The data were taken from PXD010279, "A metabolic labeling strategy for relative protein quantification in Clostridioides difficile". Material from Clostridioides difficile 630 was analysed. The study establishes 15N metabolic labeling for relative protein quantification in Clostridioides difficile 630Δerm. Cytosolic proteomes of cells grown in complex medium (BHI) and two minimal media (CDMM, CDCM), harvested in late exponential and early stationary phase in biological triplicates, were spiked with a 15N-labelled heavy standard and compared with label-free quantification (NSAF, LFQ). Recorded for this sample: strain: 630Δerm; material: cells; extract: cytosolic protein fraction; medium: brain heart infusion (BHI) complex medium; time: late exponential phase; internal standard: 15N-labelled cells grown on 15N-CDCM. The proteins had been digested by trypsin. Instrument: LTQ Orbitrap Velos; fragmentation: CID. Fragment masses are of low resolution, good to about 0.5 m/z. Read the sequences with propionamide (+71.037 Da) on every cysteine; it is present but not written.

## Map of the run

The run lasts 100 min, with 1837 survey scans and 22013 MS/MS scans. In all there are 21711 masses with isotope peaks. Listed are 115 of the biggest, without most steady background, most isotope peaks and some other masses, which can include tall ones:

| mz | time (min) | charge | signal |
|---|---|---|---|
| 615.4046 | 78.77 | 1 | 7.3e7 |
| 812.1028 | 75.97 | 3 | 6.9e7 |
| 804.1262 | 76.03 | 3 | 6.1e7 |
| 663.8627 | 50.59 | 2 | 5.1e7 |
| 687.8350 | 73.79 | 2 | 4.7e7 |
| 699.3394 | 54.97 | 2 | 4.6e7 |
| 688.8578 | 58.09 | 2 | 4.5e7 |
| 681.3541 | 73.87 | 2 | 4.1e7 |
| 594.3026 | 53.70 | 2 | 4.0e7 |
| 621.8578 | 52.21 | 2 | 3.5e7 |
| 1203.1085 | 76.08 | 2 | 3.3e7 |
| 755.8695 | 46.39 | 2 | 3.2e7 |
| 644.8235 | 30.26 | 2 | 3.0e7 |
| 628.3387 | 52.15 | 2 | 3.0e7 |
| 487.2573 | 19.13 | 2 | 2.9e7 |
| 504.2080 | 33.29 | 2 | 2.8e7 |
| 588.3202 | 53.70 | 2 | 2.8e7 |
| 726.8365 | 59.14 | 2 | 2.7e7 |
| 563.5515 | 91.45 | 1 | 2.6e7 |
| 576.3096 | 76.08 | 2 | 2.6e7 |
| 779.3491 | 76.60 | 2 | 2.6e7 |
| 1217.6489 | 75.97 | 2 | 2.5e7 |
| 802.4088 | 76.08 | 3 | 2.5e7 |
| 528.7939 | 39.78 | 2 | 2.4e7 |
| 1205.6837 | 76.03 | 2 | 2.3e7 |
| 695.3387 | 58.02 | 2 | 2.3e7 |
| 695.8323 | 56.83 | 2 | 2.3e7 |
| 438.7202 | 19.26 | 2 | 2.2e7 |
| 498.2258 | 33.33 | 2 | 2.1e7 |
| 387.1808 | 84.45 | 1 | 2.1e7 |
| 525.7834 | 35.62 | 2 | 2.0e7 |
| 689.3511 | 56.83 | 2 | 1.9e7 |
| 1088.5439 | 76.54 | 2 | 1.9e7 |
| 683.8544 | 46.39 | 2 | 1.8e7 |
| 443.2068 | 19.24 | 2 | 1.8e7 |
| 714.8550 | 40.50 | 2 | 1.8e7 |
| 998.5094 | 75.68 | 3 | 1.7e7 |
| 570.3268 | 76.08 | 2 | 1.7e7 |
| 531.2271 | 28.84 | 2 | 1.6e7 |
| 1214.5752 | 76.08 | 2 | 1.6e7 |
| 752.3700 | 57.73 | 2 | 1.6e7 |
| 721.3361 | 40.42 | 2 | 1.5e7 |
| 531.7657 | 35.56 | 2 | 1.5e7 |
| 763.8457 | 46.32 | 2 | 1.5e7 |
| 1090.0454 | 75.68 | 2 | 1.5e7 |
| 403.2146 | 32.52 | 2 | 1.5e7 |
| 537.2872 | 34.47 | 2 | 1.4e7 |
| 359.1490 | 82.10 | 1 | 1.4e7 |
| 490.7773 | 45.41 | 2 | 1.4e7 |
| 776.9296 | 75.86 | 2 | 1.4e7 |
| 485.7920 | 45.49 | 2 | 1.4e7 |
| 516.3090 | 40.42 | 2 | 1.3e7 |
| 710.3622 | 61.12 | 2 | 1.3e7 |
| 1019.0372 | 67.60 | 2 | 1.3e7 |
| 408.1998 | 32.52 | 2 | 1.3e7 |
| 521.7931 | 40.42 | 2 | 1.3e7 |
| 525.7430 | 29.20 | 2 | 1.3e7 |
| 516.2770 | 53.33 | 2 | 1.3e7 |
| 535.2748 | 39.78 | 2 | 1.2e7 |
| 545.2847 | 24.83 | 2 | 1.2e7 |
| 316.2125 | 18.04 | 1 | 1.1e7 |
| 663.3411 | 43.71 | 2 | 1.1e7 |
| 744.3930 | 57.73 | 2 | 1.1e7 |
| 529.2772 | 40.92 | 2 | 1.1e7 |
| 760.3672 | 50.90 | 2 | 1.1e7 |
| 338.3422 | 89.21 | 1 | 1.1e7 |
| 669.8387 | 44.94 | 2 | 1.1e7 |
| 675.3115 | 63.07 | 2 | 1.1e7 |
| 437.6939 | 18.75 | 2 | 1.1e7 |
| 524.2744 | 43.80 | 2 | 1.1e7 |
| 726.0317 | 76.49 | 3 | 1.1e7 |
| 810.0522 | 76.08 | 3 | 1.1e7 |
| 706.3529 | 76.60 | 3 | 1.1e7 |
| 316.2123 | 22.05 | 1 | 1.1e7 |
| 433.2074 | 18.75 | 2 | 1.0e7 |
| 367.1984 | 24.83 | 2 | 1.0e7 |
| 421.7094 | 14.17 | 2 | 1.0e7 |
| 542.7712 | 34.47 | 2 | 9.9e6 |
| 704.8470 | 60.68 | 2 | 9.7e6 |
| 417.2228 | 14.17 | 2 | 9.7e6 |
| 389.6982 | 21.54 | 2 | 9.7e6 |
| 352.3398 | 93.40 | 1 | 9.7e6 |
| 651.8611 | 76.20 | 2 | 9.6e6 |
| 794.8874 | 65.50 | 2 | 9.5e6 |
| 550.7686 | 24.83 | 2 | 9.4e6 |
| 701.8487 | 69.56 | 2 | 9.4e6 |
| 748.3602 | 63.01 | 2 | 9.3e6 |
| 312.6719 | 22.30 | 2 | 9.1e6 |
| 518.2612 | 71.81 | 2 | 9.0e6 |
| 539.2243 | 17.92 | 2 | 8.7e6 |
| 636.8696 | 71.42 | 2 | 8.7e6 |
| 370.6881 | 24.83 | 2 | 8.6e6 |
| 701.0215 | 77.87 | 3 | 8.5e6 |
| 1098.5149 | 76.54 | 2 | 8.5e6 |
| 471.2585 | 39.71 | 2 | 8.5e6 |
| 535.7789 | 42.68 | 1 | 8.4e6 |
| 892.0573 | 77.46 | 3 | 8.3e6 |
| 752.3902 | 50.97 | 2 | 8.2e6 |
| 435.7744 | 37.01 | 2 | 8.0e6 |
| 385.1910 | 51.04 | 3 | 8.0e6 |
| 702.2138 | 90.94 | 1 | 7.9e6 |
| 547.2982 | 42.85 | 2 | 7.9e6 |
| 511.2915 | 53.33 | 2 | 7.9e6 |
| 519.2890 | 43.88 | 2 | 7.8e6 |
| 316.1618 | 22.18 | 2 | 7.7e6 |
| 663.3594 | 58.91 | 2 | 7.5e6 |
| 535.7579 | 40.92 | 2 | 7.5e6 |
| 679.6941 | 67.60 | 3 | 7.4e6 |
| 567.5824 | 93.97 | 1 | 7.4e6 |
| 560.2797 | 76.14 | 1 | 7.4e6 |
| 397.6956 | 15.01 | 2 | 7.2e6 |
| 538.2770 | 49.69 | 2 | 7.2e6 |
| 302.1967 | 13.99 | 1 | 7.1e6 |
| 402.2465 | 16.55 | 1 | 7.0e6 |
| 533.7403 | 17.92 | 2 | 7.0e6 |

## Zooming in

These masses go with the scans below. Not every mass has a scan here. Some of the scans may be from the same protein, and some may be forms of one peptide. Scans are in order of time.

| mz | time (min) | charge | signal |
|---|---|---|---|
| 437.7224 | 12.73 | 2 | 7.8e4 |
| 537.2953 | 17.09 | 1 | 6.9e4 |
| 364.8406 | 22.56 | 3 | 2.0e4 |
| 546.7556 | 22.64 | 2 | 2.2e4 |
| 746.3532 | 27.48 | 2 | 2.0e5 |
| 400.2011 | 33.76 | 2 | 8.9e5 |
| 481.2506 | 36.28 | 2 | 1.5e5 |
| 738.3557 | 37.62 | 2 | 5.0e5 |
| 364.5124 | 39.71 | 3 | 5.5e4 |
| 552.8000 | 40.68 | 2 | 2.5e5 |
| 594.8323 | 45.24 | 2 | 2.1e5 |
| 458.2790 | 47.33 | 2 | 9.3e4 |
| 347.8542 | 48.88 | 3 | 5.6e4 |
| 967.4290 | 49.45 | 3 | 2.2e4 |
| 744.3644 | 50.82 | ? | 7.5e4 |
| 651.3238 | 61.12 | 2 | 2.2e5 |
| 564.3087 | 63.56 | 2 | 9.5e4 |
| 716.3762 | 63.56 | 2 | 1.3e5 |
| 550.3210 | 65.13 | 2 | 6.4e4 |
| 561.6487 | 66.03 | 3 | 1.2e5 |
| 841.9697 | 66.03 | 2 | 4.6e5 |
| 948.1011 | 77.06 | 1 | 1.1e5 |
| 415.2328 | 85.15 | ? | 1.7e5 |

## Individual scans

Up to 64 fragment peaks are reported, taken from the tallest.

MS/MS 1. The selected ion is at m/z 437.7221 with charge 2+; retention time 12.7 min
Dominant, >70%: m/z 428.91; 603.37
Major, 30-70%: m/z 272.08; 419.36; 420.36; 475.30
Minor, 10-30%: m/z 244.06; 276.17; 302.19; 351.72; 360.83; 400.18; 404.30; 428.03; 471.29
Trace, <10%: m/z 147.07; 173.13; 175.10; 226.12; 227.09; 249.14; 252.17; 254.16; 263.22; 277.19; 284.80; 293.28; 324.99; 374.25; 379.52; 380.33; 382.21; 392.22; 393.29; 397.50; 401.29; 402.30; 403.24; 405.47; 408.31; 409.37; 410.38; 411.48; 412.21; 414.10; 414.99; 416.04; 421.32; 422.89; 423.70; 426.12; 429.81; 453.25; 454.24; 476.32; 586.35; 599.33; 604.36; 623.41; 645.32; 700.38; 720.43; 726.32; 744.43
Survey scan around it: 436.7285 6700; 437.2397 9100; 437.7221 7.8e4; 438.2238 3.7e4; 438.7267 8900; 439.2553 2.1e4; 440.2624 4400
Candidate: DGVQAQTR, confident, 99%
Protein: Tetracycline resistance protein Tn5397 (tetM, Q188V1)
Fragment annotation: 173.13 -> b2+, 175.10 -> y1+, 244.06 -> a3+, 254.16 -> b3-H2O+, 272.08 -> b3+, 276.17 -> y2+, 302.19 -> y5++, 351.72 -> y6++, 382.21 -> b4-H2O+, 400.18 -> b4+, 401.29 -> b4+ 13C, 404.30 -> y3+, 405.47 -> y3+ 13C, 428.91 -> precursor-H2O++, 453.25 -> b5-H2O+, 471.29 -> b5+, 475.30 -> y4+, 476.32 -> y4+ 13C, 586.35 -> y5-NH3+, 599.33 -> b6+, 603.37 -> y5+, 604.36 -> y5+ 13C, 700.38 -> b7+

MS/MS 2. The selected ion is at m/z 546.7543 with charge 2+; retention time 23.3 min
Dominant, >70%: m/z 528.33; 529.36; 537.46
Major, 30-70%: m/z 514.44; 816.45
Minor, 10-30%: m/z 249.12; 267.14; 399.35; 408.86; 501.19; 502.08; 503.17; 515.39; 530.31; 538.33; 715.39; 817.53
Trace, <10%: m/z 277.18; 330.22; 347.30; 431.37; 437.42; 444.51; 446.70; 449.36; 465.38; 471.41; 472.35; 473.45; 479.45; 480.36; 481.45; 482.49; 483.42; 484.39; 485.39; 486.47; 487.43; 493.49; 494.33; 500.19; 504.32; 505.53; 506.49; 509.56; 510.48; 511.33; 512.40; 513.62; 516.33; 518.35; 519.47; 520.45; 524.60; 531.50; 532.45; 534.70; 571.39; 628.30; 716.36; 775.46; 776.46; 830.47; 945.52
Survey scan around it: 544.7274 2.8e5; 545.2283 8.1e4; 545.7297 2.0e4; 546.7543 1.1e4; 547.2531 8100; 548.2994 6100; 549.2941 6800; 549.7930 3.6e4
Candidate: YITSGGN[Deamidated]SHR, confident, 98%
Protein: DUF4132 domain-containing protein (CD630_03400, Q18D80)
Fragment annotation: 249.12 -> a2+, 277.18 -> b2+, 399.35 -> y3+, 408.86 -> y8++, 437.42 -> a4+, 494.33 -> a5+, 514.44 -> y4+, 515.39 -> y4+ 13C, 537.46 -> precursor-H2O++, 571.39 -> y5+, 628.30 -> y6+, 715.39 -> y7+, 716.36 -> y7+ 13C, 816.45 -> y8+, 817.53 -> y8+ 13C

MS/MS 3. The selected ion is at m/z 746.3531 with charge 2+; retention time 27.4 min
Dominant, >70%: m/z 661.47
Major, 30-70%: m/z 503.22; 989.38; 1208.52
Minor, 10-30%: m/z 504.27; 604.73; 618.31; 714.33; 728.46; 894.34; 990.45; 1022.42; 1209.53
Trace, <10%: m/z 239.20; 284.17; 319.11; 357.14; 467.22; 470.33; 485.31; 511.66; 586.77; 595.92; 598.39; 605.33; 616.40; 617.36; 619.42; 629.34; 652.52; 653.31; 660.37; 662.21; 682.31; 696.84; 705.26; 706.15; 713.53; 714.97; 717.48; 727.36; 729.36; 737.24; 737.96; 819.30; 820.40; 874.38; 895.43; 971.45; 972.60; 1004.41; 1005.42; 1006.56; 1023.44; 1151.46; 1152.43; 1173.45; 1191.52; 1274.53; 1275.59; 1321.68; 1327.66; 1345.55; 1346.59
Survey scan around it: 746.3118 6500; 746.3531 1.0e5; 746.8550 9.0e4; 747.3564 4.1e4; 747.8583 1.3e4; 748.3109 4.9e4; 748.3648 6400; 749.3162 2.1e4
Candidate: VAIGEQM[Oxidation]EDPSTAK, confident, 99%
Protein: DNA mismatch repair protein MutS (mutS, Q187T6)
Fragment annotation: 284.17 -> b3+, 319.11 -> y3+, 470.33 -> b5+, 485.31 -> y5-H2O+, 503.22 -> y5+, 504.27 -> y5+ 13C, 511.66 -> y9++, 598.39 -> b6+, 604.73 -> y11++, 618.31 -> y6+, 619.42 -> y6+ 13C, 661.47 -> y12++, 696.84 -> y13++, 727.36 -> b7-H2O+, 874.38 -> b8+, 894.34 -> y8+, 895.43 -> y8+ 13C, 971.45 -> b9-H2O+, 972.60 -> b9-H2O+ 13C, 989.38 -> b9+, 990.45 -> b9+ 13C, 1004.41 -> y9-H2O+, 1005.42 -> y9-NH3+, 1006.56 -> y9-NH3+ 13C, 1022.42 -> y9+, 1023.44 -> y9+ 13C, 1151.46 -> y10+, 1152.43 -> y10+ 13C, 1173.45 -> b11+, 1191.52 -> y11-NH3+, 1208.52 -> y11+, 1209.53 -> y11+ 13C, 1274.53 -> b12+, 1275.59 -> b12+ 13C, 1321.68 -> y12+, 1345.55 -> b13+, 1346.59 -> b13+ 13C

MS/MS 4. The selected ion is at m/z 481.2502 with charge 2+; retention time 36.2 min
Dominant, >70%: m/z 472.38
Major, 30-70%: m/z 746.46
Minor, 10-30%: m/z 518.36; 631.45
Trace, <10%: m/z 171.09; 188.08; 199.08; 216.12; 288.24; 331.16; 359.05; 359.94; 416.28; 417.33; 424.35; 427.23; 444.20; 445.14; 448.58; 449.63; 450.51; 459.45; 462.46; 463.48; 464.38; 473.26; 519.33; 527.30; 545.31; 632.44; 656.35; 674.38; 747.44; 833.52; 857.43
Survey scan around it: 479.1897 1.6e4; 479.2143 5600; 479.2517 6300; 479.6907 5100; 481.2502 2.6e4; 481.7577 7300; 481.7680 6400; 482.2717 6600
Candidate: NTDITELR, confident, 99%
Protein: DUF4132 domain-containing protein (CD630_03400, Q18D80)
Fragment annotation: 188.08 -> a2+, 216.12 -> b2+, 288.24 -> y2+, 331.16 -> b3+, 417.33 -> y3+, 424.35 -> y7++, 444.20 -> b4+, 445.14 -> b4+ 13C, 472.38 -> precursor-H2O++, 518.36 -> y4+, 519.33 -> y4+ 13C, 545.31 -> b5+, 631.45 -> y5+, 632.44 -> y5+ 13C, 674.38 -> b6+, 746.46 -> y6+, 747.44 -> y6+ 13C

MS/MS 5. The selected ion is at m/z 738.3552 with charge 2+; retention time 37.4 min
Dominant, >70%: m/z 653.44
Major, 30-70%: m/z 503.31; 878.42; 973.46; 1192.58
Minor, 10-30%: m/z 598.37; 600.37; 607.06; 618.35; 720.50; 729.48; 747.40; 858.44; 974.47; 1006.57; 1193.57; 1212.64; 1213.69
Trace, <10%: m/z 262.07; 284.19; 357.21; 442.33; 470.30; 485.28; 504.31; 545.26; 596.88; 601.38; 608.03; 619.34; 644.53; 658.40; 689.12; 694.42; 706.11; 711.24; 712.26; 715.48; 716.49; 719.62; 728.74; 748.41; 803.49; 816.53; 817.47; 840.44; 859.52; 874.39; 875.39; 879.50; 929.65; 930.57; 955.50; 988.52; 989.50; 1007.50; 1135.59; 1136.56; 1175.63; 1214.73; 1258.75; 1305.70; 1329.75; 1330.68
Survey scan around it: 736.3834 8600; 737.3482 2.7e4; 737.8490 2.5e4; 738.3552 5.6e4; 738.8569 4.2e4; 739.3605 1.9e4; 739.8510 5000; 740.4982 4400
Compared with scan 3, the neutral mass is about 16.00 Da lighter. Recurring here: that scan's b3+, b5+, b6+, y5+ and y6+. Shifted by that mass: that scan's b8+ to 858.44, b9+ to 973.46, b12+ to 1258.75, b13+ to 1329.75, y8+ to 878.42.
Candidate: VAIGEQMEDPSTAK, confident, 99%
Protein: DNA mismatch repair protein MutS (mutS, Q187T6)
Fragment annotation: 284.19 -> b3+, 442.33 -> a5+, 470.30 -> b5+, 485.28 -> y5-H2O+, 503.31 -> y5+, 504.31 -> y5+ 13C, 596.88 -> y11++, 598.37 -> b6+, 600.37 -> y6-H2O+, 618.35 -> y6+, 619.34 -> y6+ 13C, 644.53 -> y12-H2O++, 653.44 -> y12++, 689.12 -> y13++, 747.40 -> y7+, 748.41 -> y7+ 13C, 840.44 -> b8-H2O+, 858.44 -> b8+, 859.52 -> b8+ 13C, 878.42 -> y8+, 879.50 -> y8+ 13C, 955.50 -> b9-H2O+, 973.46 -> b9+, 974.47 -> b9+ 13C, 988.52 -> y9-H2O+, 989.50 -> y9-NH3+, 1006.57 -> y9+, 1007.50 -> y9+ 13C, 1135.59 -> y10+, 1136.56 -> y10+ 13C, 1192.58 -> y11+, 1193.57 -> y11+ 13C, 1258.75 -> b12+, 1305.70 -> y12+, 1329.75 -> b13+, 1330.68 -> b13+ 13C

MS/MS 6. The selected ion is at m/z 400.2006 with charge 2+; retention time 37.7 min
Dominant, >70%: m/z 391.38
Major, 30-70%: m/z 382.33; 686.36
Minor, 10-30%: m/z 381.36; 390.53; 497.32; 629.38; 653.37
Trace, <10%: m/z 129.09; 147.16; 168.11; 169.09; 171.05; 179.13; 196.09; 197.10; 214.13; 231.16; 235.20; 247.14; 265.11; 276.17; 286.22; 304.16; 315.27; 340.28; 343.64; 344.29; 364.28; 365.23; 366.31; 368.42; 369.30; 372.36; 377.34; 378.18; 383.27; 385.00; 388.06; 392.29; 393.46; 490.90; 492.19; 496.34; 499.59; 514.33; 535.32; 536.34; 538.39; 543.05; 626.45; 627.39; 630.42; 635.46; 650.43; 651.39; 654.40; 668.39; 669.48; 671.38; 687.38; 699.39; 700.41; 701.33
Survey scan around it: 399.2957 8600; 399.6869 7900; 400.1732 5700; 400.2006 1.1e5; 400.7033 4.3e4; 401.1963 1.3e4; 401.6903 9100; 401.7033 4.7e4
Candidate: no reliable match

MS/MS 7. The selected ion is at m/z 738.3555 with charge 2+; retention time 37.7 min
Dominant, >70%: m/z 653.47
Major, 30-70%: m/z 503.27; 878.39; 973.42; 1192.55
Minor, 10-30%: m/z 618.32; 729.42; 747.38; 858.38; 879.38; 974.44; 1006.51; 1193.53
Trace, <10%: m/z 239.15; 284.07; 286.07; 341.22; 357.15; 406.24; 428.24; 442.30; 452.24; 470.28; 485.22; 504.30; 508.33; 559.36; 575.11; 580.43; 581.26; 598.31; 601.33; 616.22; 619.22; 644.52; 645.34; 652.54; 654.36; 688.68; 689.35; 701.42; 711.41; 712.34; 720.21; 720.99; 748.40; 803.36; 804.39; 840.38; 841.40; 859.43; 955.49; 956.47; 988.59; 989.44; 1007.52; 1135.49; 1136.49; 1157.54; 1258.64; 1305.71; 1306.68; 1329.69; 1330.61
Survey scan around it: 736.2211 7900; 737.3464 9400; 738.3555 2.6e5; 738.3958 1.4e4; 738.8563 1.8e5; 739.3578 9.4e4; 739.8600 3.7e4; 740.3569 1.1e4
The same precursor as scan 5 and at about the same time. Shared peaks include that scan's y6+, y7+, y8+, y9+, y10+, y11+, y12+ and y12++.
Candidate: VAIGEQMEDPSTAK, confident, 99%
Protein: DNA mismatch repair protein MutS (mutS, Q187T6)
Fragment annotation: 341.22 -> b4+, 406.24 -> y4+, 452.24 -> b5-H2O+, 470.28 -> b5+, 485.22 -> y5-H2O+, 503.27 -> y5+, 504.30 -> y5+ 13C, 580.43 -> b6-H2O+, 581.26 -> b6-NH3+, 598.31 -> b6+, 601.33 -> y6-NH3+, 618.32 -> y6+, 619.22 -> y6+ 13C, 653.47 -> y12++, 711.41 -> b7-H2O+, 747.38 -> y7+, 748.40 -> y7+ 13C, 840.38 -> b8-H2O+, 858.38 -> b8+, 859.43 -> b8+ 13C, 878.39 -> y8+, 879.38 -> y8+ 13C, 955.49 -> b9-H2O+, 973.42 -> b9+, 974.44 -> b9+ 13C, 988.59 -> y9-H2O+, 989.44 -> y9-NH3+, 1006.51 -> y9+, 1007.52 -> y9+ 13C, 1135.49 -> y10+, 1136.49 -> y10+ 13C, 1157.54 -> b11+, 1192.55 -> y11+, 1193.53 -> y11+ 13C, 1258.64 -> b12+, 1305.71 -> y12+, 1306.68 -> y12+ 13C, 1329.69 -> b13+, 1330.61 -> b13+ 13C

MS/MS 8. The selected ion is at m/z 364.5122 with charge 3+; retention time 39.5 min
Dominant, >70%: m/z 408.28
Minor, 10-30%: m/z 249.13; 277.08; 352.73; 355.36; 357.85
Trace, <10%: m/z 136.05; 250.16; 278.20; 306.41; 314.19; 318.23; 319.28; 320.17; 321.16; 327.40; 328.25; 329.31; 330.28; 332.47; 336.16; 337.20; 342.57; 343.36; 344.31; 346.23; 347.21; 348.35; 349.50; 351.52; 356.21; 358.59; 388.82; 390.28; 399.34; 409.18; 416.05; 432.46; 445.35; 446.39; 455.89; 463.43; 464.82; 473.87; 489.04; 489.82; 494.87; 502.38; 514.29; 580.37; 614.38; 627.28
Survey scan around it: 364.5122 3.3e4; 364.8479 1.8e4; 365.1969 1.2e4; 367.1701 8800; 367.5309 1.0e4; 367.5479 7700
Candidate: YITSGGNSHR, probable, 90%
Protein: DUF4132 domain-containing protein (CD630_03400, Q18D80)
Fragment annotation: 249.13 -> a2+, 277.08 -> b2+, 314.19 -> y6++, 347.21 -> b7++, 357.85 -> y7++, 408.28 -> y8++, 464.82 -> y9++

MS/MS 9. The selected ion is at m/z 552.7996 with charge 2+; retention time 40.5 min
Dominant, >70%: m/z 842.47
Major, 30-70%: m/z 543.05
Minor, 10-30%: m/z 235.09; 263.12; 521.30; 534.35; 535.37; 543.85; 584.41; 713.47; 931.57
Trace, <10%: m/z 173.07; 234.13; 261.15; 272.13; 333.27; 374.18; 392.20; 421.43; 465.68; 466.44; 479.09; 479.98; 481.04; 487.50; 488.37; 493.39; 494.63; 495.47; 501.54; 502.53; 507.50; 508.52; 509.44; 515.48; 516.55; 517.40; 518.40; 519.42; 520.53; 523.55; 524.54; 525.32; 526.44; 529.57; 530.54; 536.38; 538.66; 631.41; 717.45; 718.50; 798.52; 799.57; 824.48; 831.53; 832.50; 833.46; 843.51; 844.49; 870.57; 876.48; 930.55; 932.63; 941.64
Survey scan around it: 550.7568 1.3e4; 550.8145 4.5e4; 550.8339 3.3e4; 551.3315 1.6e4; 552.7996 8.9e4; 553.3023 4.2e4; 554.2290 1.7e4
Candidate: YVEEPLINK, confident, 99%
Protein: DNA mismatch repair protein MutS (mutS, Q187T6)
Fragment annotation: 235.09 -> a2+, 261.15 -> y2+, 263.12 -> b2+, 392.20 -> b3+, 521.30 -> b4+, 584.41 -> y5+, 713.47 -> y6+, 824.48 -> y7-H2O+, 842.47 -> y7+, 843.51 -> y7+ 13C, 844.49 -> b7+, 930.55 -> a8+

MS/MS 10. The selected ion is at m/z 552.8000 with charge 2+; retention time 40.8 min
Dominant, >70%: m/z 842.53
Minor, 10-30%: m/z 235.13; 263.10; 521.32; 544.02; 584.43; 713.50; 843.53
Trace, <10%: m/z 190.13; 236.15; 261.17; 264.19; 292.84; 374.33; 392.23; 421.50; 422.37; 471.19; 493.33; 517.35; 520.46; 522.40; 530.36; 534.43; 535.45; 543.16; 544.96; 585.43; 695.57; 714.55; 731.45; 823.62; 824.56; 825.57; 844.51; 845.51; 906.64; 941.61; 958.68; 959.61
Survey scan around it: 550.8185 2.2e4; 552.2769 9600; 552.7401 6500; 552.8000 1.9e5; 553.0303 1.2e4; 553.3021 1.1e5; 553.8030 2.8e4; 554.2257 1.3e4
Same precursor as scan 9 and at about the same time. Recurring here: scan 9's b2+, b3+, b4+, b7+, y2+, y5+, y6+ and y7+.
Candidate: YVEEPLINK, confident, 99%
Protein: DNA mismatch repair protein MutS (mutS, Q187T6)
Fragment annotation: 235.13 -> a2+, 261.17 -> y2+, 263.10 -> b2+, 392.23 -> b3+, 521.32 -> b4+, 522.40 -> b4+ 13C, 544.02 -> precursor-H2O++, 584.43 -> y5+, 585.43 -> y5+ 13C, 713.50 -> y6+, 714.55 -> y6+ 13C, 731.45 -> b6+, 824.56 -> y7-H2O+, 842.53 -> y7+, 843.53 -> y7+ 13C, 844.51 -> b7+, 845.51 -> b7+ 13C, 958.68 -> b8+, 959.61 -> b8+ 13C

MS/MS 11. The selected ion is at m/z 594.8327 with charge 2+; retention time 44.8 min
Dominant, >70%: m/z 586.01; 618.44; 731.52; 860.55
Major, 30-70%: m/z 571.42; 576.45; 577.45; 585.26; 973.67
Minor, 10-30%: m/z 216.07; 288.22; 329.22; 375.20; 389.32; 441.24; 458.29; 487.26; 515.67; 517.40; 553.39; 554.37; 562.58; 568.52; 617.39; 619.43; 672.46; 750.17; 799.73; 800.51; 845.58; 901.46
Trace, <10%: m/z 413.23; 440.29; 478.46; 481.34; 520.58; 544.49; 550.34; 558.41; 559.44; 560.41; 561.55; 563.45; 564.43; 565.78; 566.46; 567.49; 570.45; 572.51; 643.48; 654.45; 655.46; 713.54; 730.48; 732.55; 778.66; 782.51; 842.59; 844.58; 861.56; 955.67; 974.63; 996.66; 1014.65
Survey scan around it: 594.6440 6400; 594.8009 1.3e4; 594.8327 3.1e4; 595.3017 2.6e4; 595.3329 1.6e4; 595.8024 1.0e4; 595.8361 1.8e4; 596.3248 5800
Candidate: TNLELTQTIR, confident, 99%
Protein: DNA mismatch repair protein MutS (mutS, Q187T6)
Fragment annotation: 216.07 -> b2+, 288.22 -> y2+, 329.22 -> b3+, 389.32 -> y3+, 440.29 -> b4-H2O+, 441.24 -> b4-NH3+, 458.29 -> b4+, 517.40 -> y4+, 544.49 -> y9++, 553.39 -> b5-H2O+, 554.37 -> b5-NH3+, 571.42 -> b5+, 572.51 -> b5+ 13C, 586.01 -> precursor-H2O++, 618.44 -> y5+, 619.43 -> y5+ 13C, 654.45 -> b6-H2O+, 672.46 -> b6+, 713.54 -> y6-H2O+, 731.52 -> y6+, 732.55 -> y6+ 13C, 782.51 -> b7-H2O+, 800.51 -> b7+, 842.59 -> y7-H2O+, 860.55 -> y7+, 861.56 -> y7+ 13C, 901.46 -> b8+, 955.67 -> y8-H2O+, 973.67 -> y8+, 974.63 -> y8+ 13C, 996.66 -> b9-H2O+, 1014.65 -> b9+

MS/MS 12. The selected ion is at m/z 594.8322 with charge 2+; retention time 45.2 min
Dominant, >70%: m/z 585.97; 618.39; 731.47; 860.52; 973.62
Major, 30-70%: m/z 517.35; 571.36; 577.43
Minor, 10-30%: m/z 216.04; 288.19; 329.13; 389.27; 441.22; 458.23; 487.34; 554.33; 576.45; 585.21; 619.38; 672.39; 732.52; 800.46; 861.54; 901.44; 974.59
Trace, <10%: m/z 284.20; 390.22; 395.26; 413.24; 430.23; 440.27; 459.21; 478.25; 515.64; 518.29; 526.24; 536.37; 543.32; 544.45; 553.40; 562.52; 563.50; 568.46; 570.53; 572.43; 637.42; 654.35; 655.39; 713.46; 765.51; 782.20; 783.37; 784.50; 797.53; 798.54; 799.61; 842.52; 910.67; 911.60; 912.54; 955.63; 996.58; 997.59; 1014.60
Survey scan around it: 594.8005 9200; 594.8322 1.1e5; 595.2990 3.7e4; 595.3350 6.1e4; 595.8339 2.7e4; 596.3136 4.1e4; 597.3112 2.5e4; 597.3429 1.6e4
Same precursor as scan 11 and at about the same time. Recurring here: scan 11's y2+, y3+, y4+, y5+, y6+, y7+, y8+ and y9++.
Candidate: TNLELTQTIR, confident, 99%
Protein: DNA mismatch repair protein MutS (mutS, Q187T6)
Fragment annotation: 216.04 -> b2+, 288.19 -> y2+, 329.13 -> b3+, 389.27 -> y3+, 390.22 -> y3+ 13C, 430.23 -> a4+, 440.27 -> b4-H2O+, 441.22 -> b4-NH3+, 458.23 -> b4+, 459.21 -> b4+ 13C, 487.34 -> y8++, 517.35 -> y4+, 518.29 -> y4+ 13C, 543.32 -> a5+, 544.45 -> y9++, 553.40 -> b5-H2O+, 554.33 -> b5-NH3+, 571.36 -> b5+, 572.43 -> b5+ 13C, 585.97 -> precursor-H2O++, 618.39 -> y5+, 619.38 -> y5+ 13C, 654.35 -> b6-H2O+, 672.39 -> b6+, 713.46 -> y6-H2O+, 731.47 -> y6+, 732.52 -> y6+ 13C, 783.37 -> b7-NH3+, 800.46 -> b7+, 842.52 -> y7-H2O+, 860.52 -> y7+, 861.54 -> y7+ 13C, 901.44 -> b8+, 955.63 -> y8-H2O+, 973.62 -> y8+, 974.59 -> y8+ 13C, 996.58 -> b9-H2O+, 1014.60 -> b9+

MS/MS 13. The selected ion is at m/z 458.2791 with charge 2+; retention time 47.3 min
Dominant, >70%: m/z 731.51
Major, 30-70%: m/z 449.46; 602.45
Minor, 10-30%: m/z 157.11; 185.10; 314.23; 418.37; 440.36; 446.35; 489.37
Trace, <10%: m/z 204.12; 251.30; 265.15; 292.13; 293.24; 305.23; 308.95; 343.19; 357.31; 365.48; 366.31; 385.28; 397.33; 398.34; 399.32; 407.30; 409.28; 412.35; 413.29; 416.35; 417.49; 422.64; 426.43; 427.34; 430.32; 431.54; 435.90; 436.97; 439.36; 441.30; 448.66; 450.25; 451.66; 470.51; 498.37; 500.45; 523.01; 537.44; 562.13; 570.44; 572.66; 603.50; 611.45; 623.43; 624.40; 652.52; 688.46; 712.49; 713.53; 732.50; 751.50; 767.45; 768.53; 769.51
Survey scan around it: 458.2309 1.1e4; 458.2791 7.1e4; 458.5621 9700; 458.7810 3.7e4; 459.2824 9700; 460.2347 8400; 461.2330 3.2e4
Candidate: ALEIALTGK, confident, 99%
Protein: DNA mismatch repair protein MutS (mutS, Q187T6)
Fragment annotation: 157.11 -> a2+, 185.10 -> b2+, 204.12 -> y2+, 305.23 -> y3+, 314.23 -> b3+, 399.32 -> a4+, 409.28 -> b4-H2O+, 418.37 -> y4+, 427.34 -> b4+, 449.46 -> precursor-H2O++, 489.37 -> y5+, 498.37 -> b5+, 602.45 -> y6+, 603.50 -> y6+ 13C, 611.45 -> b6+, 712.49 -> b7+, 731.51 -> y7+, 732.50 -> y7+ 13C

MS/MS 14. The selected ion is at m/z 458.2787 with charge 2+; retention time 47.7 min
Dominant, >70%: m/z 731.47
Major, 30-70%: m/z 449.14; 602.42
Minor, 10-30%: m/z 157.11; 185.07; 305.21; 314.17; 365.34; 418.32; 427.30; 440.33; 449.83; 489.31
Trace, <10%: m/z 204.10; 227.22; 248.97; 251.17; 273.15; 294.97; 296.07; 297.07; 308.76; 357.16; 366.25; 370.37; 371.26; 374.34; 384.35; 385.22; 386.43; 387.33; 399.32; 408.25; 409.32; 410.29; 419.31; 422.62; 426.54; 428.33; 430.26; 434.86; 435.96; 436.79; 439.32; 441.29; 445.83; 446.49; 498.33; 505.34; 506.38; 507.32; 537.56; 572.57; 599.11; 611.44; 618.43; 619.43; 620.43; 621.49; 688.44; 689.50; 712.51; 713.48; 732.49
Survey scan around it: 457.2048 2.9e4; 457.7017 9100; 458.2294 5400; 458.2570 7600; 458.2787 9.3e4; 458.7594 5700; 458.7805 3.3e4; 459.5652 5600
Same precursor as scan 13 and at about the same time. Recurring here: that scan's b6+, b7+, y2+, y3+, y4+, y5+, y6+ and y7+.
Candidate: ALEIALTGK, confident, 99%
Protein: DNA mismatch repair protein MutS (mutS, Q187T6)
Fragment annotation: 157.11 -> a2+, 185.07 -> b2+, 204.10 -> y2+, 305.21 -> y3+, 314.17 -> b3+, 399.32 -> a4+, 409.32 -> b4-H2O+, 418.32 -> y4+, 419.31 -> y4+ 13C, 427.30 -> b4+, 428.33 -> b4+ 13C, 449.14 -> precursor-H2O++, 489.31 -> y5+, 498.33 -> b5+, 602.42 -> y6+, 611.44 -> b6+, 712.51 -> b7+, 731.47 -> y7+, 732.49 -> y7+ 13C

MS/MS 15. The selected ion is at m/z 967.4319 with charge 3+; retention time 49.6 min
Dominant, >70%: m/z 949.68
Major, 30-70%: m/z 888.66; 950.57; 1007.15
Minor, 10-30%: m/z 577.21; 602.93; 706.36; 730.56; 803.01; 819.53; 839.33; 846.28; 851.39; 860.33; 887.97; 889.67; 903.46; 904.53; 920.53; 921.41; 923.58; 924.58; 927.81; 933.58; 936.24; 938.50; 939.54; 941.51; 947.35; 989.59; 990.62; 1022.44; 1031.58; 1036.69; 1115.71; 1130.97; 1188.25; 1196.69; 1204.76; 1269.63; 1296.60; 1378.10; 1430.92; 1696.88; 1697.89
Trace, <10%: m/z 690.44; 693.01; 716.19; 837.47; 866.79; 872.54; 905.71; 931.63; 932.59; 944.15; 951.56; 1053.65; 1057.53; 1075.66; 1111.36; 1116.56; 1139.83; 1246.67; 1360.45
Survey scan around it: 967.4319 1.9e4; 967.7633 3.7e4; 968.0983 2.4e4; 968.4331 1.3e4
Candidate: SEEYNSEVDENCIISQTPEGGSTNVK, probable, 90%
Protein: non-specific serine/threonine protein kinase (stk, Q182R7)
Fragment annotation: 602.93 -> y12++, 716.19 -> y14++, 803.01 -> y15++, 839.33 -> b7+, 860.33 -> y16++, 888.66 -> y9+, 889.67 -> y9+ 13C, 920.53 -> b8-H2O+, 921.41 -> b8-NH3+, 938.50 -> b8+, 989.59 -> y10+, 990.62 -> y10+ 13C, 1007.15 -> b17++, 1031.58 -> y19++, 1053.65 -> b9+, 1111.36 -> b19-H2O++, 1139.83 -> y21++ or b20-H2O++, 1196.69 -> y22++, 1204.76 -> y12+, 1296.60 -> b11+, 1430.92 -> y14+, 1696.88 -> b14+, 1697.89 -> b14+ 13C

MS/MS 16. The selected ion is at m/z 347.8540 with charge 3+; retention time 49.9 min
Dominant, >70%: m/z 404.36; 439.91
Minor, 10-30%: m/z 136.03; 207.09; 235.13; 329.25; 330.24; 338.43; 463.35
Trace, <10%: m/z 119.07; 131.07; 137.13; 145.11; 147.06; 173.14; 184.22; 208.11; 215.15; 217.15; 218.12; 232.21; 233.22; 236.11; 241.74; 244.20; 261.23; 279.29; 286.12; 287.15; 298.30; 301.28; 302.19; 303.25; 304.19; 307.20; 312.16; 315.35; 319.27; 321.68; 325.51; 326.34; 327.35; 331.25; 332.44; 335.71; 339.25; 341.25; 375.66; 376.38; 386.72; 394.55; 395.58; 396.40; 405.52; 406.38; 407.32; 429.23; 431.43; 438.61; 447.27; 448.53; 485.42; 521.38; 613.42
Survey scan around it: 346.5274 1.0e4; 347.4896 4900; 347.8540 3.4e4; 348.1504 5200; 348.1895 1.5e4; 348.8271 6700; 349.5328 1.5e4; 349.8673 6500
Candidate: YAGHQIQPK, confident, 99%
Protein: DUF4132 domain-containing protein (CD630_03400, Q18D80)
Fragment annotation: 136.03 -> imm. Y, 147.06 -> y1+, 207.09 -> a2+, 235.13 -> b2+, 244.20 -> y2+, 404.36 -> y7++, 429.23 -> b4+, 439.91 -> y8++, 485.42 -> y4+, 613.42 -> y5+

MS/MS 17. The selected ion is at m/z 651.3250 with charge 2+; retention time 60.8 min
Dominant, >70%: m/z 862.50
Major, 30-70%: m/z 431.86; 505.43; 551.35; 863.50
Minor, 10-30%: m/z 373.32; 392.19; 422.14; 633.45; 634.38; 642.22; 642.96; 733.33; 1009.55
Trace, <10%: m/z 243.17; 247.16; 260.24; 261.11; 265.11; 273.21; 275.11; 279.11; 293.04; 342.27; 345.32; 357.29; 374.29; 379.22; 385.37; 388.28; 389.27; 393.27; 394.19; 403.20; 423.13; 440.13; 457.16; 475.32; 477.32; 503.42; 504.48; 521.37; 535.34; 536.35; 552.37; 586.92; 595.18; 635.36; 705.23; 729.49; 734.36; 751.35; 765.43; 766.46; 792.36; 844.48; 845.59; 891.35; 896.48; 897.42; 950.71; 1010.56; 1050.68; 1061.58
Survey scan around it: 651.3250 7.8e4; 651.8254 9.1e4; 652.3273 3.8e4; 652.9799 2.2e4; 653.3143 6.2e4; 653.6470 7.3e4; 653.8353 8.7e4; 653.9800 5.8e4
Candidate: EYFPDVYLQK, confident, 99%
Protein: DNA mismatch repair protein MutS (mutS, Q187T6)
Fragment annotation: 265.11 -> a2+, 293.04 -> b2+, 388.28 -> y3+, 422.14 -> b3-H2O+, 423.13 -> b3-H2O+ 13C, 431.86 -> y7++, 440.13 -> b3+, 505.43 -> y8++, 551.35 -> y4+, 552.37 -> y4+ 13C, 633.45 -> y5-NH3+, 642.22 -> precursor-H2O++, 733.33 -> b6-H2O+, 734.36 -> b6-H2O+ 13C, 751.35 -> b6+, 765.43 -> y6+, 766.46 -> y6+ 13C, 844.48 -> y7-H2O+, 862.50 -> y7+, 863.50 -> y7+ 13C, 896.48 -> b7-H2O+, 897.42 -> b7-H2O+ 13C, 1009.55 -> y8+, 1010.56 -> y8+ 13C

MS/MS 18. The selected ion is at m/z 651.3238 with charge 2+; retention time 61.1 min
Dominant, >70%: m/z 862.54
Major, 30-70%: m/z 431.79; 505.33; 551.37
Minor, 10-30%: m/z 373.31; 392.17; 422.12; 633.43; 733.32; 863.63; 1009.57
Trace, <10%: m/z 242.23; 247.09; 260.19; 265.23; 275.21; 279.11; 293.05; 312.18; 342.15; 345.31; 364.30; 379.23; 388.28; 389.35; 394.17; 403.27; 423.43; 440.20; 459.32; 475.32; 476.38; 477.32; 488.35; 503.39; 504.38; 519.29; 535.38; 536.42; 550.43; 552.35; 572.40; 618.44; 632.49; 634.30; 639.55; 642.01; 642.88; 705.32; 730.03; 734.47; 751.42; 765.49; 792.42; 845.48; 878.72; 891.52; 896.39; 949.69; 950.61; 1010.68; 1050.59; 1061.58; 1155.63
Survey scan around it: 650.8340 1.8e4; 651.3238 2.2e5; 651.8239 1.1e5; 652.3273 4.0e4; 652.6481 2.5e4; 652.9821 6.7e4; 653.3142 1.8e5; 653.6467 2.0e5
Same precursor as scan 17 and at about the same time. Shared peaks include that scan's b6+, y3+, y4+, y6+, y7+, y7++, y8+ and y8++.
Candidate: EYFPDVYLQK, confident, 99%
Protein: DNA mismatch repair protein MutS (mutS, Q187T6)
Fragment annotation: 265.23 -> a2+, 293.05 -> b2+, 388.28 -> y3+, 389.35 -> y3+ 13C, 422.12 -> b3-H2O+, 431.79 -> y7++, 440.20 -> b3+, 505.33 -> y8++, 519.29 -> b4-H2O+, 551.37 -> y4+, 552.35 -> y4+ 13C, 632.49 -> y5-H2O+, 633.43 -> y5-NH3+, 733.32 -> b6-H2O+, 734.47 -> b6-H2O+ 13C, 751.42 -> b6+, 765.49 -> y6+, 862.54 -> y7+, 863.63 -> y7+ 13C, 896.39 -> b7-H2O+, 1009.57 -> y8+, 1010.68 -> y8+ 13C

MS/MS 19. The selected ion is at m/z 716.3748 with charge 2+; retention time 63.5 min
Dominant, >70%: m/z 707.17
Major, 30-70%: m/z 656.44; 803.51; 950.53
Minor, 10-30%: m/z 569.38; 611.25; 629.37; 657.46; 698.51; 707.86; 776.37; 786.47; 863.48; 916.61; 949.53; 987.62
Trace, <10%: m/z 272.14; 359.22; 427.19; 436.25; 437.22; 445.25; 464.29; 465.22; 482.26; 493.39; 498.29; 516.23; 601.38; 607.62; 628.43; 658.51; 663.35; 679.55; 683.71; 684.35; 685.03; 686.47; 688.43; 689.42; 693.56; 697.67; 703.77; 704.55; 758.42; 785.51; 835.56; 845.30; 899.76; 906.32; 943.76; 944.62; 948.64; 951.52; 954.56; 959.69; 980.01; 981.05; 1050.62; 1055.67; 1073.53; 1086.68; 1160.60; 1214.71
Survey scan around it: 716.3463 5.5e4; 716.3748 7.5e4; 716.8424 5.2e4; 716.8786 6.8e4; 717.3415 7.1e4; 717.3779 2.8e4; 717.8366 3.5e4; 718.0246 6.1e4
Candidate: ESEVALFSPISPR, confident, 99%
Protein: DUF4132 domain-containing protein (CD630_03400, Q18D80)
Fragment annotation: 272.14 -> y2+, 359.22 -> y3+, 427.19 -> b4-H2O+, 445.25 -> b4+, 498.29 -> b5-H2O+, 516.23 -> b5+, 569.38 -> y5+, 601.38 -> a6+, 611.25 -> b6-H2O+, 629.37 -> b6+, 656.44 -> y6+, 657.46 -> y6+ 13C, 707.17 -> precursor-H2O++, 758.42 -> b7-H2O+, 776.37 -> b7+, 785.51 -> y7-H2O+, 786.47 -> y7-NH3+, 803.51 -> y7+, 863.48 -> b8+, 916.61 -> y8+, 987.62 -> y9+, 1055.67 -> b10-H2O+, 1073.53 -> b10+, 1086.68 -> y10+, 1160.60 -> b11+

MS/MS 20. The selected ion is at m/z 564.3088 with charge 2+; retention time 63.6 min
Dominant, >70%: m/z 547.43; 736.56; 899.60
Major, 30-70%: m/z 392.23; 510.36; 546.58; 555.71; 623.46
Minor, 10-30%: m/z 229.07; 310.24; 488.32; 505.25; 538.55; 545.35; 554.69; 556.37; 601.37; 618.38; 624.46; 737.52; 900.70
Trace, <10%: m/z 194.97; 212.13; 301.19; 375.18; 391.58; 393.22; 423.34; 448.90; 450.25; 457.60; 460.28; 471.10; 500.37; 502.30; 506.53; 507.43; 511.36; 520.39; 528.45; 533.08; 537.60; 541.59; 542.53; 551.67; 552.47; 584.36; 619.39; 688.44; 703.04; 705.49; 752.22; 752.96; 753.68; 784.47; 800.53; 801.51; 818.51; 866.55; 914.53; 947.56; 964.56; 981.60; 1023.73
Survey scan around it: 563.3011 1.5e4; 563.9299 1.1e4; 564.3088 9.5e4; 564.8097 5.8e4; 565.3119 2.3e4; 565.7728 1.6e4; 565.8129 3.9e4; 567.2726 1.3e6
Candidate: NNYLLSLYK, confident, 99%
Protein: DNA mismatch repair protein MutS (mutS, Q187T6)
Fragment annotation: 212.13 -> b2-NH3+, 229.07 -> b2+, 310.24 -> y2+, 375.18 -> b3-NH3+, 392.23 -> b3+, 393.22 -> b3+ 13C, 423.34 -> y3+, 488.32 -> b4-NH3+, 505.25 -> b4+, 507.43 -> y8++, 510.36 -> y4+, 511.36 -> y4+ 13C, 555.71 -> precursor-H2O++, 601.37 -> b5-NH3+, 618.38 -> b5+, 619.39 -> b5+ 13C, 623.46 -> y5+, 624.46 -> y5+ 13C, 688.44 -> b6-NH3+, 705.49 -> b6+, 736.56 -> y6+, 737.52 -> y6+ 13C, 800.53 -> b7-H2O+, 801.51 -> b7-NH3+, 818.51 -> b7+, 899.60 -> y7+, 900.70 -> y7+ 13C, 964.56 -> b8-NH3+, 981.60 -> b8+

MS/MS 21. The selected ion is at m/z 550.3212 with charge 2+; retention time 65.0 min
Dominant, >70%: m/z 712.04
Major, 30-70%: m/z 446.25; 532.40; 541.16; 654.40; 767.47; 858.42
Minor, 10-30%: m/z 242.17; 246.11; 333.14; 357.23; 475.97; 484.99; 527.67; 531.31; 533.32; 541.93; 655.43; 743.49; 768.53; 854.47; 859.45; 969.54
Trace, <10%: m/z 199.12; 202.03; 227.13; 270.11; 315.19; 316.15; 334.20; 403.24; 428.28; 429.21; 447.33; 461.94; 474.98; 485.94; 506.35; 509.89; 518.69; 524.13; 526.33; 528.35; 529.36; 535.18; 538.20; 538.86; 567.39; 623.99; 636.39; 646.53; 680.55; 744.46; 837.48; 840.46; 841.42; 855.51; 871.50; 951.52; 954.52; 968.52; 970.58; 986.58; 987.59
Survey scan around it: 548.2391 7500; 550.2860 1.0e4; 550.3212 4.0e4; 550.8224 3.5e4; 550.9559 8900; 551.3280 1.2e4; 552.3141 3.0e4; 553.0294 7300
Candidate: IKDPSILSNL, confident, 99%
Protein: DUF4132 domain-containing protein (CD630_03400, Q18D80)
Fragment annotation: 242.17 -> b2+, 246.11 -> y2+, 315.19 -> y3-H2O+, 316.15 -> y3-NH3+, 333.14 -> y3+, 357.23 -> b3+, 428.28 -> y4-H2O+, 446.25 -> y4+, 447.33 -> y4+ 13C, 484.99 -> b9++ or y9-H2O++, 541.16 -> precursor-H2O++, 636.39 -> b6-H2O+, 654.40 -> b6+, 655.43 -> b6+ 13C, 743.49 -> y7+, 744.46 -> y7+ 13C, 767.47 -> b7+, 768.53 -> b7+ 13C, 837.48 -> b8-NH3+, 840.46 -> y8-H2O+, 841.42 -> y8-NH3+, 854.47 -> b8+, 855.51 -> b8+ 13C, 858.42 -> y8+, 859.45 -> y8+ 13C, 951.52 -> b9-NH3+, 969.54 -> y9-NH3+, 970.58 -> y9-NH3+ 13C, 986.58 -> y9+, 987.59 -> y9+ 13C

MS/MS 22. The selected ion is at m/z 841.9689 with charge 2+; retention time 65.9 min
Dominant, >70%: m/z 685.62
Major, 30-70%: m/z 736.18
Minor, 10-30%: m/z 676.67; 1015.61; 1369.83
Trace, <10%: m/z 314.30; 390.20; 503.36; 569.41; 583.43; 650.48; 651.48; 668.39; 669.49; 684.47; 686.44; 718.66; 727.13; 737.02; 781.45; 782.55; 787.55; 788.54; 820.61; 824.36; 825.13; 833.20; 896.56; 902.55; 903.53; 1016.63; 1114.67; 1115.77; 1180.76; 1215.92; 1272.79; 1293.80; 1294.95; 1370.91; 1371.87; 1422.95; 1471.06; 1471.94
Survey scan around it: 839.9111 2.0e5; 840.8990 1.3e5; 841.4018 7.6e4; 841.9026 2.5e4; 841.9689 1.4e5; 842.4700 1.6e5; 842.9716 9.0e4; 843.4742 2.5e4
Candidate: VITPGTVLDGNLLENK, confident, 99%
Protein: DNA mismatch repair protein MutS (mutS, Q187T6)
Fragment annotation: 314.30 -> b3+, 503.36 -> y4+, 569.41 -> b6+, 650.48 -> b7-H2O+, 651.48 -> b7-H2O+ 13C, 668.39 -> b7+, 669.49 -> b7+ 13C, 676.67 -> y13-H2O++, 685.62 -> y13++, 727.13 -> y14-H2O++, 736.18 -> y14++, 787.55 -> y7+, 788.54 -> y7+ 13C, 833.20 -> precursor-H2O++, 896.56 -> b9+, 902.55 -> y8+, 903.53 -> y8+ 13C, 1015.61 -> y9+, 1016.63 -> y9+ 13C, 1114.67 -> y10+, 1115.77 -> y10+ 13C, 1180.76 -> b12+, 1293.80 -> b13+, 1294.95 -> b13+ 13C, 1369.83 -> y13+, 1370.91 -> y13+ 13C

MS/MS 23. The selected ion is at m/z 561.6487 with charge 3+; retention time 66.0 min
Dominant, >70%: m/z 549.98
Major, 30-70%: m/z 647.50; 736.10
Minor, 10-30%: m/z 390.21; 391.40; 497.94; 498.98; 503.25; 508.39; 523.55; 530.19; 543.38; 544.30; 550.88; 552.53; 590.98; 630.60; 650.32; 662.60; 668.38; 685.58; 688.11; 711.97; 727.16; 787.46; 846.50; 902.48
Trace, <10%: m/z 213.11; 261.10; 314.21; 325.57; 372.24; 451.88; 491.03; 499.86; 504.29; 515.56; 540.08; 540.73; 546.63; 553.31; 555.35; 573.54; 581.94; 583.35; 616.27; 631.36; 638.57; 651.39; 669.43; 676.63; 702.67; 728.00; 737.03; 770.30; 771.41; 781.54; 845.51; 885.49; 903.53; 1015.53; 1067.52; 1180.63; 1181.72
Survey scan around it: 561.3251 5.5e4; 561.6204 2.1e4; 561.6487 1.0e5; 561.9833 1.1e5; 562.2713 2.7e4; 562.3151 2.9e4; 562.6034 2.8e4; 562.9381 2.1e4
The same neutral mass as scan 22, at another charge and at about the same time. The peaks in common include that scan's b7+, b12+, y4+, y7+, y8+, y9+, y13++ and y14++.
Candidate: VITPGTVLDGNLLENK, confident, 99%
Protein: DNA mismatch repair protein MutS (mutS, Q187T6)
Fragment annotation: 213.11 -> b2+, 261.10 -> y2+, 314.21 -> b3+, 372.24 -> y3-H2O+, 390.21 -> y3+, 451.88 -> y8++, 503.25 -> y4+, 504.29 -> y4+ 13C, 508.39 -> y9++, 581.94 -> b12-H2O++, 590.98 -> b12++, 616.27 -> y5+, 638.57 -> b13-H2O++, 647.50 -> b13++, 650.32 -> b7-H2O+, 651.39 -> b7-H2O+ 13C, 668.38 -> b7+, 669.43 -> b7+ 13C, 685.58 -> y13++, 711.97 -> b14++, 736.10 -> y14++, 781.54 -> b8+, 787.46 -> y7+, 902.48 -> y8+, 903.53 -> y8+ 13C, 1015.53 -> y9+, 1067.52 -> b11+, 1180.63 -> b12+, 1181.72 -> b12+ 13C

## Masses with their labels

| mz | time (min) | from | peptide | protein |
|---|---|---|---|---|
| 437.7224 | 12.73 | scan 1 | DGVQAQTR | tetM |
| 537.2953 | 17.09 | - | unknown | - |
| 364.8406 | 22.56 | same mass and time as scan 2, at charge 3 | YITSGGN[Deamidated]SHR | DUF4132 domain-containing protein (Q18D80) |
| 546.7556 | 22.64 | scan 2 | YITSGGN[Deamidated]SHR | DUF4132 domain-containing protein (Q18D80) |
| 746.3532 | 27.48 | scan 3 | VAIGEQM[Oxidation]EDPSTAK | mutS |
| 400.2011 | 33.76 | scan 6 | unknown | - |
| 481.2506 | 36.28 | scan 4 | NTDITELR | DUF4132 domain-containing protein (Q18D80) |
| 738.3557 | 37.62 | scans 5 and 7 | VAIGEQMEDPSTAK | mutS |
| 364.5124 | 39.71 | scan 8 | YITSGGNSHR | DUF4132 domain-containing protein (Q18D80) |
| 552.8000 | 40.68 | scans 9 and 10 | YVEEPLINK | mutS |
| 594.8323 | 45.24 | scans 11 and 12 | TNLELTQTIR | mutS |
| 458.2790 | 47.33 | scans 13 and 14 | ALEIALTGK | mutS |
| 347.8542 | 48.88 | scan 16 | YAGHQIQPK | DUF4132 domain-containing protein (Q18D80) |
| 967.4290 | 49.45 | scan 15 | SEEYNSEVDENCIISQTPEGGSTNVK | stk |
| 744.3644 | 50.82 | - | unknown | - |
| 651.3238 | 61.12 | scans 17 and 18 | EYFPDVYLQK | mutS |
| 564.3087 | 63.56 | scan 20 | NNYLLSLYK | mutS |
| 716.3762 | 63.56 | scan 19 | ESEVALFSPISPR | DUF4132 domain-containing protein (Q18D80) |
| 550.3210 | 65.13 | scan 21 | IKDPSILSNL | DUF4132 domain-containing protein (Q18D80) |
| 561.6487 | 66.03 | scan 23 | VITPGTVLDGNLLENK | mutS |
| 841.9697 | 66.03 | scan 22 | VITPGTVLDGNLLENK | mutS |
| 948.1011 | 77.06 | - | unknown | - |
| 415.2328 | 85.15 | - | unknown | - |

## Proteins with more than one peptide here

- Scans 2, 4, 8, 16, 19 and 21: 5 peptides of DUF4132 domain-containing protein (CD630_03400, Q18D80). These scans cover residues 1073-1080, 1124-1136, 1169-1178, 1475-1483 and 1676-1685 of its 1685 residues.
- Scans 3, 5, 7, 9, 10, 11, 12, 13, 14, 17, 18, 20, 22 and 23: 7 peptides of DNA mismatch repair protein MutS (mutS, Q187T6). These scans cover residues 48-56, 88-101, 111-126, 128-136, 213-222, 273-282 and 309-317 of its 947 residues.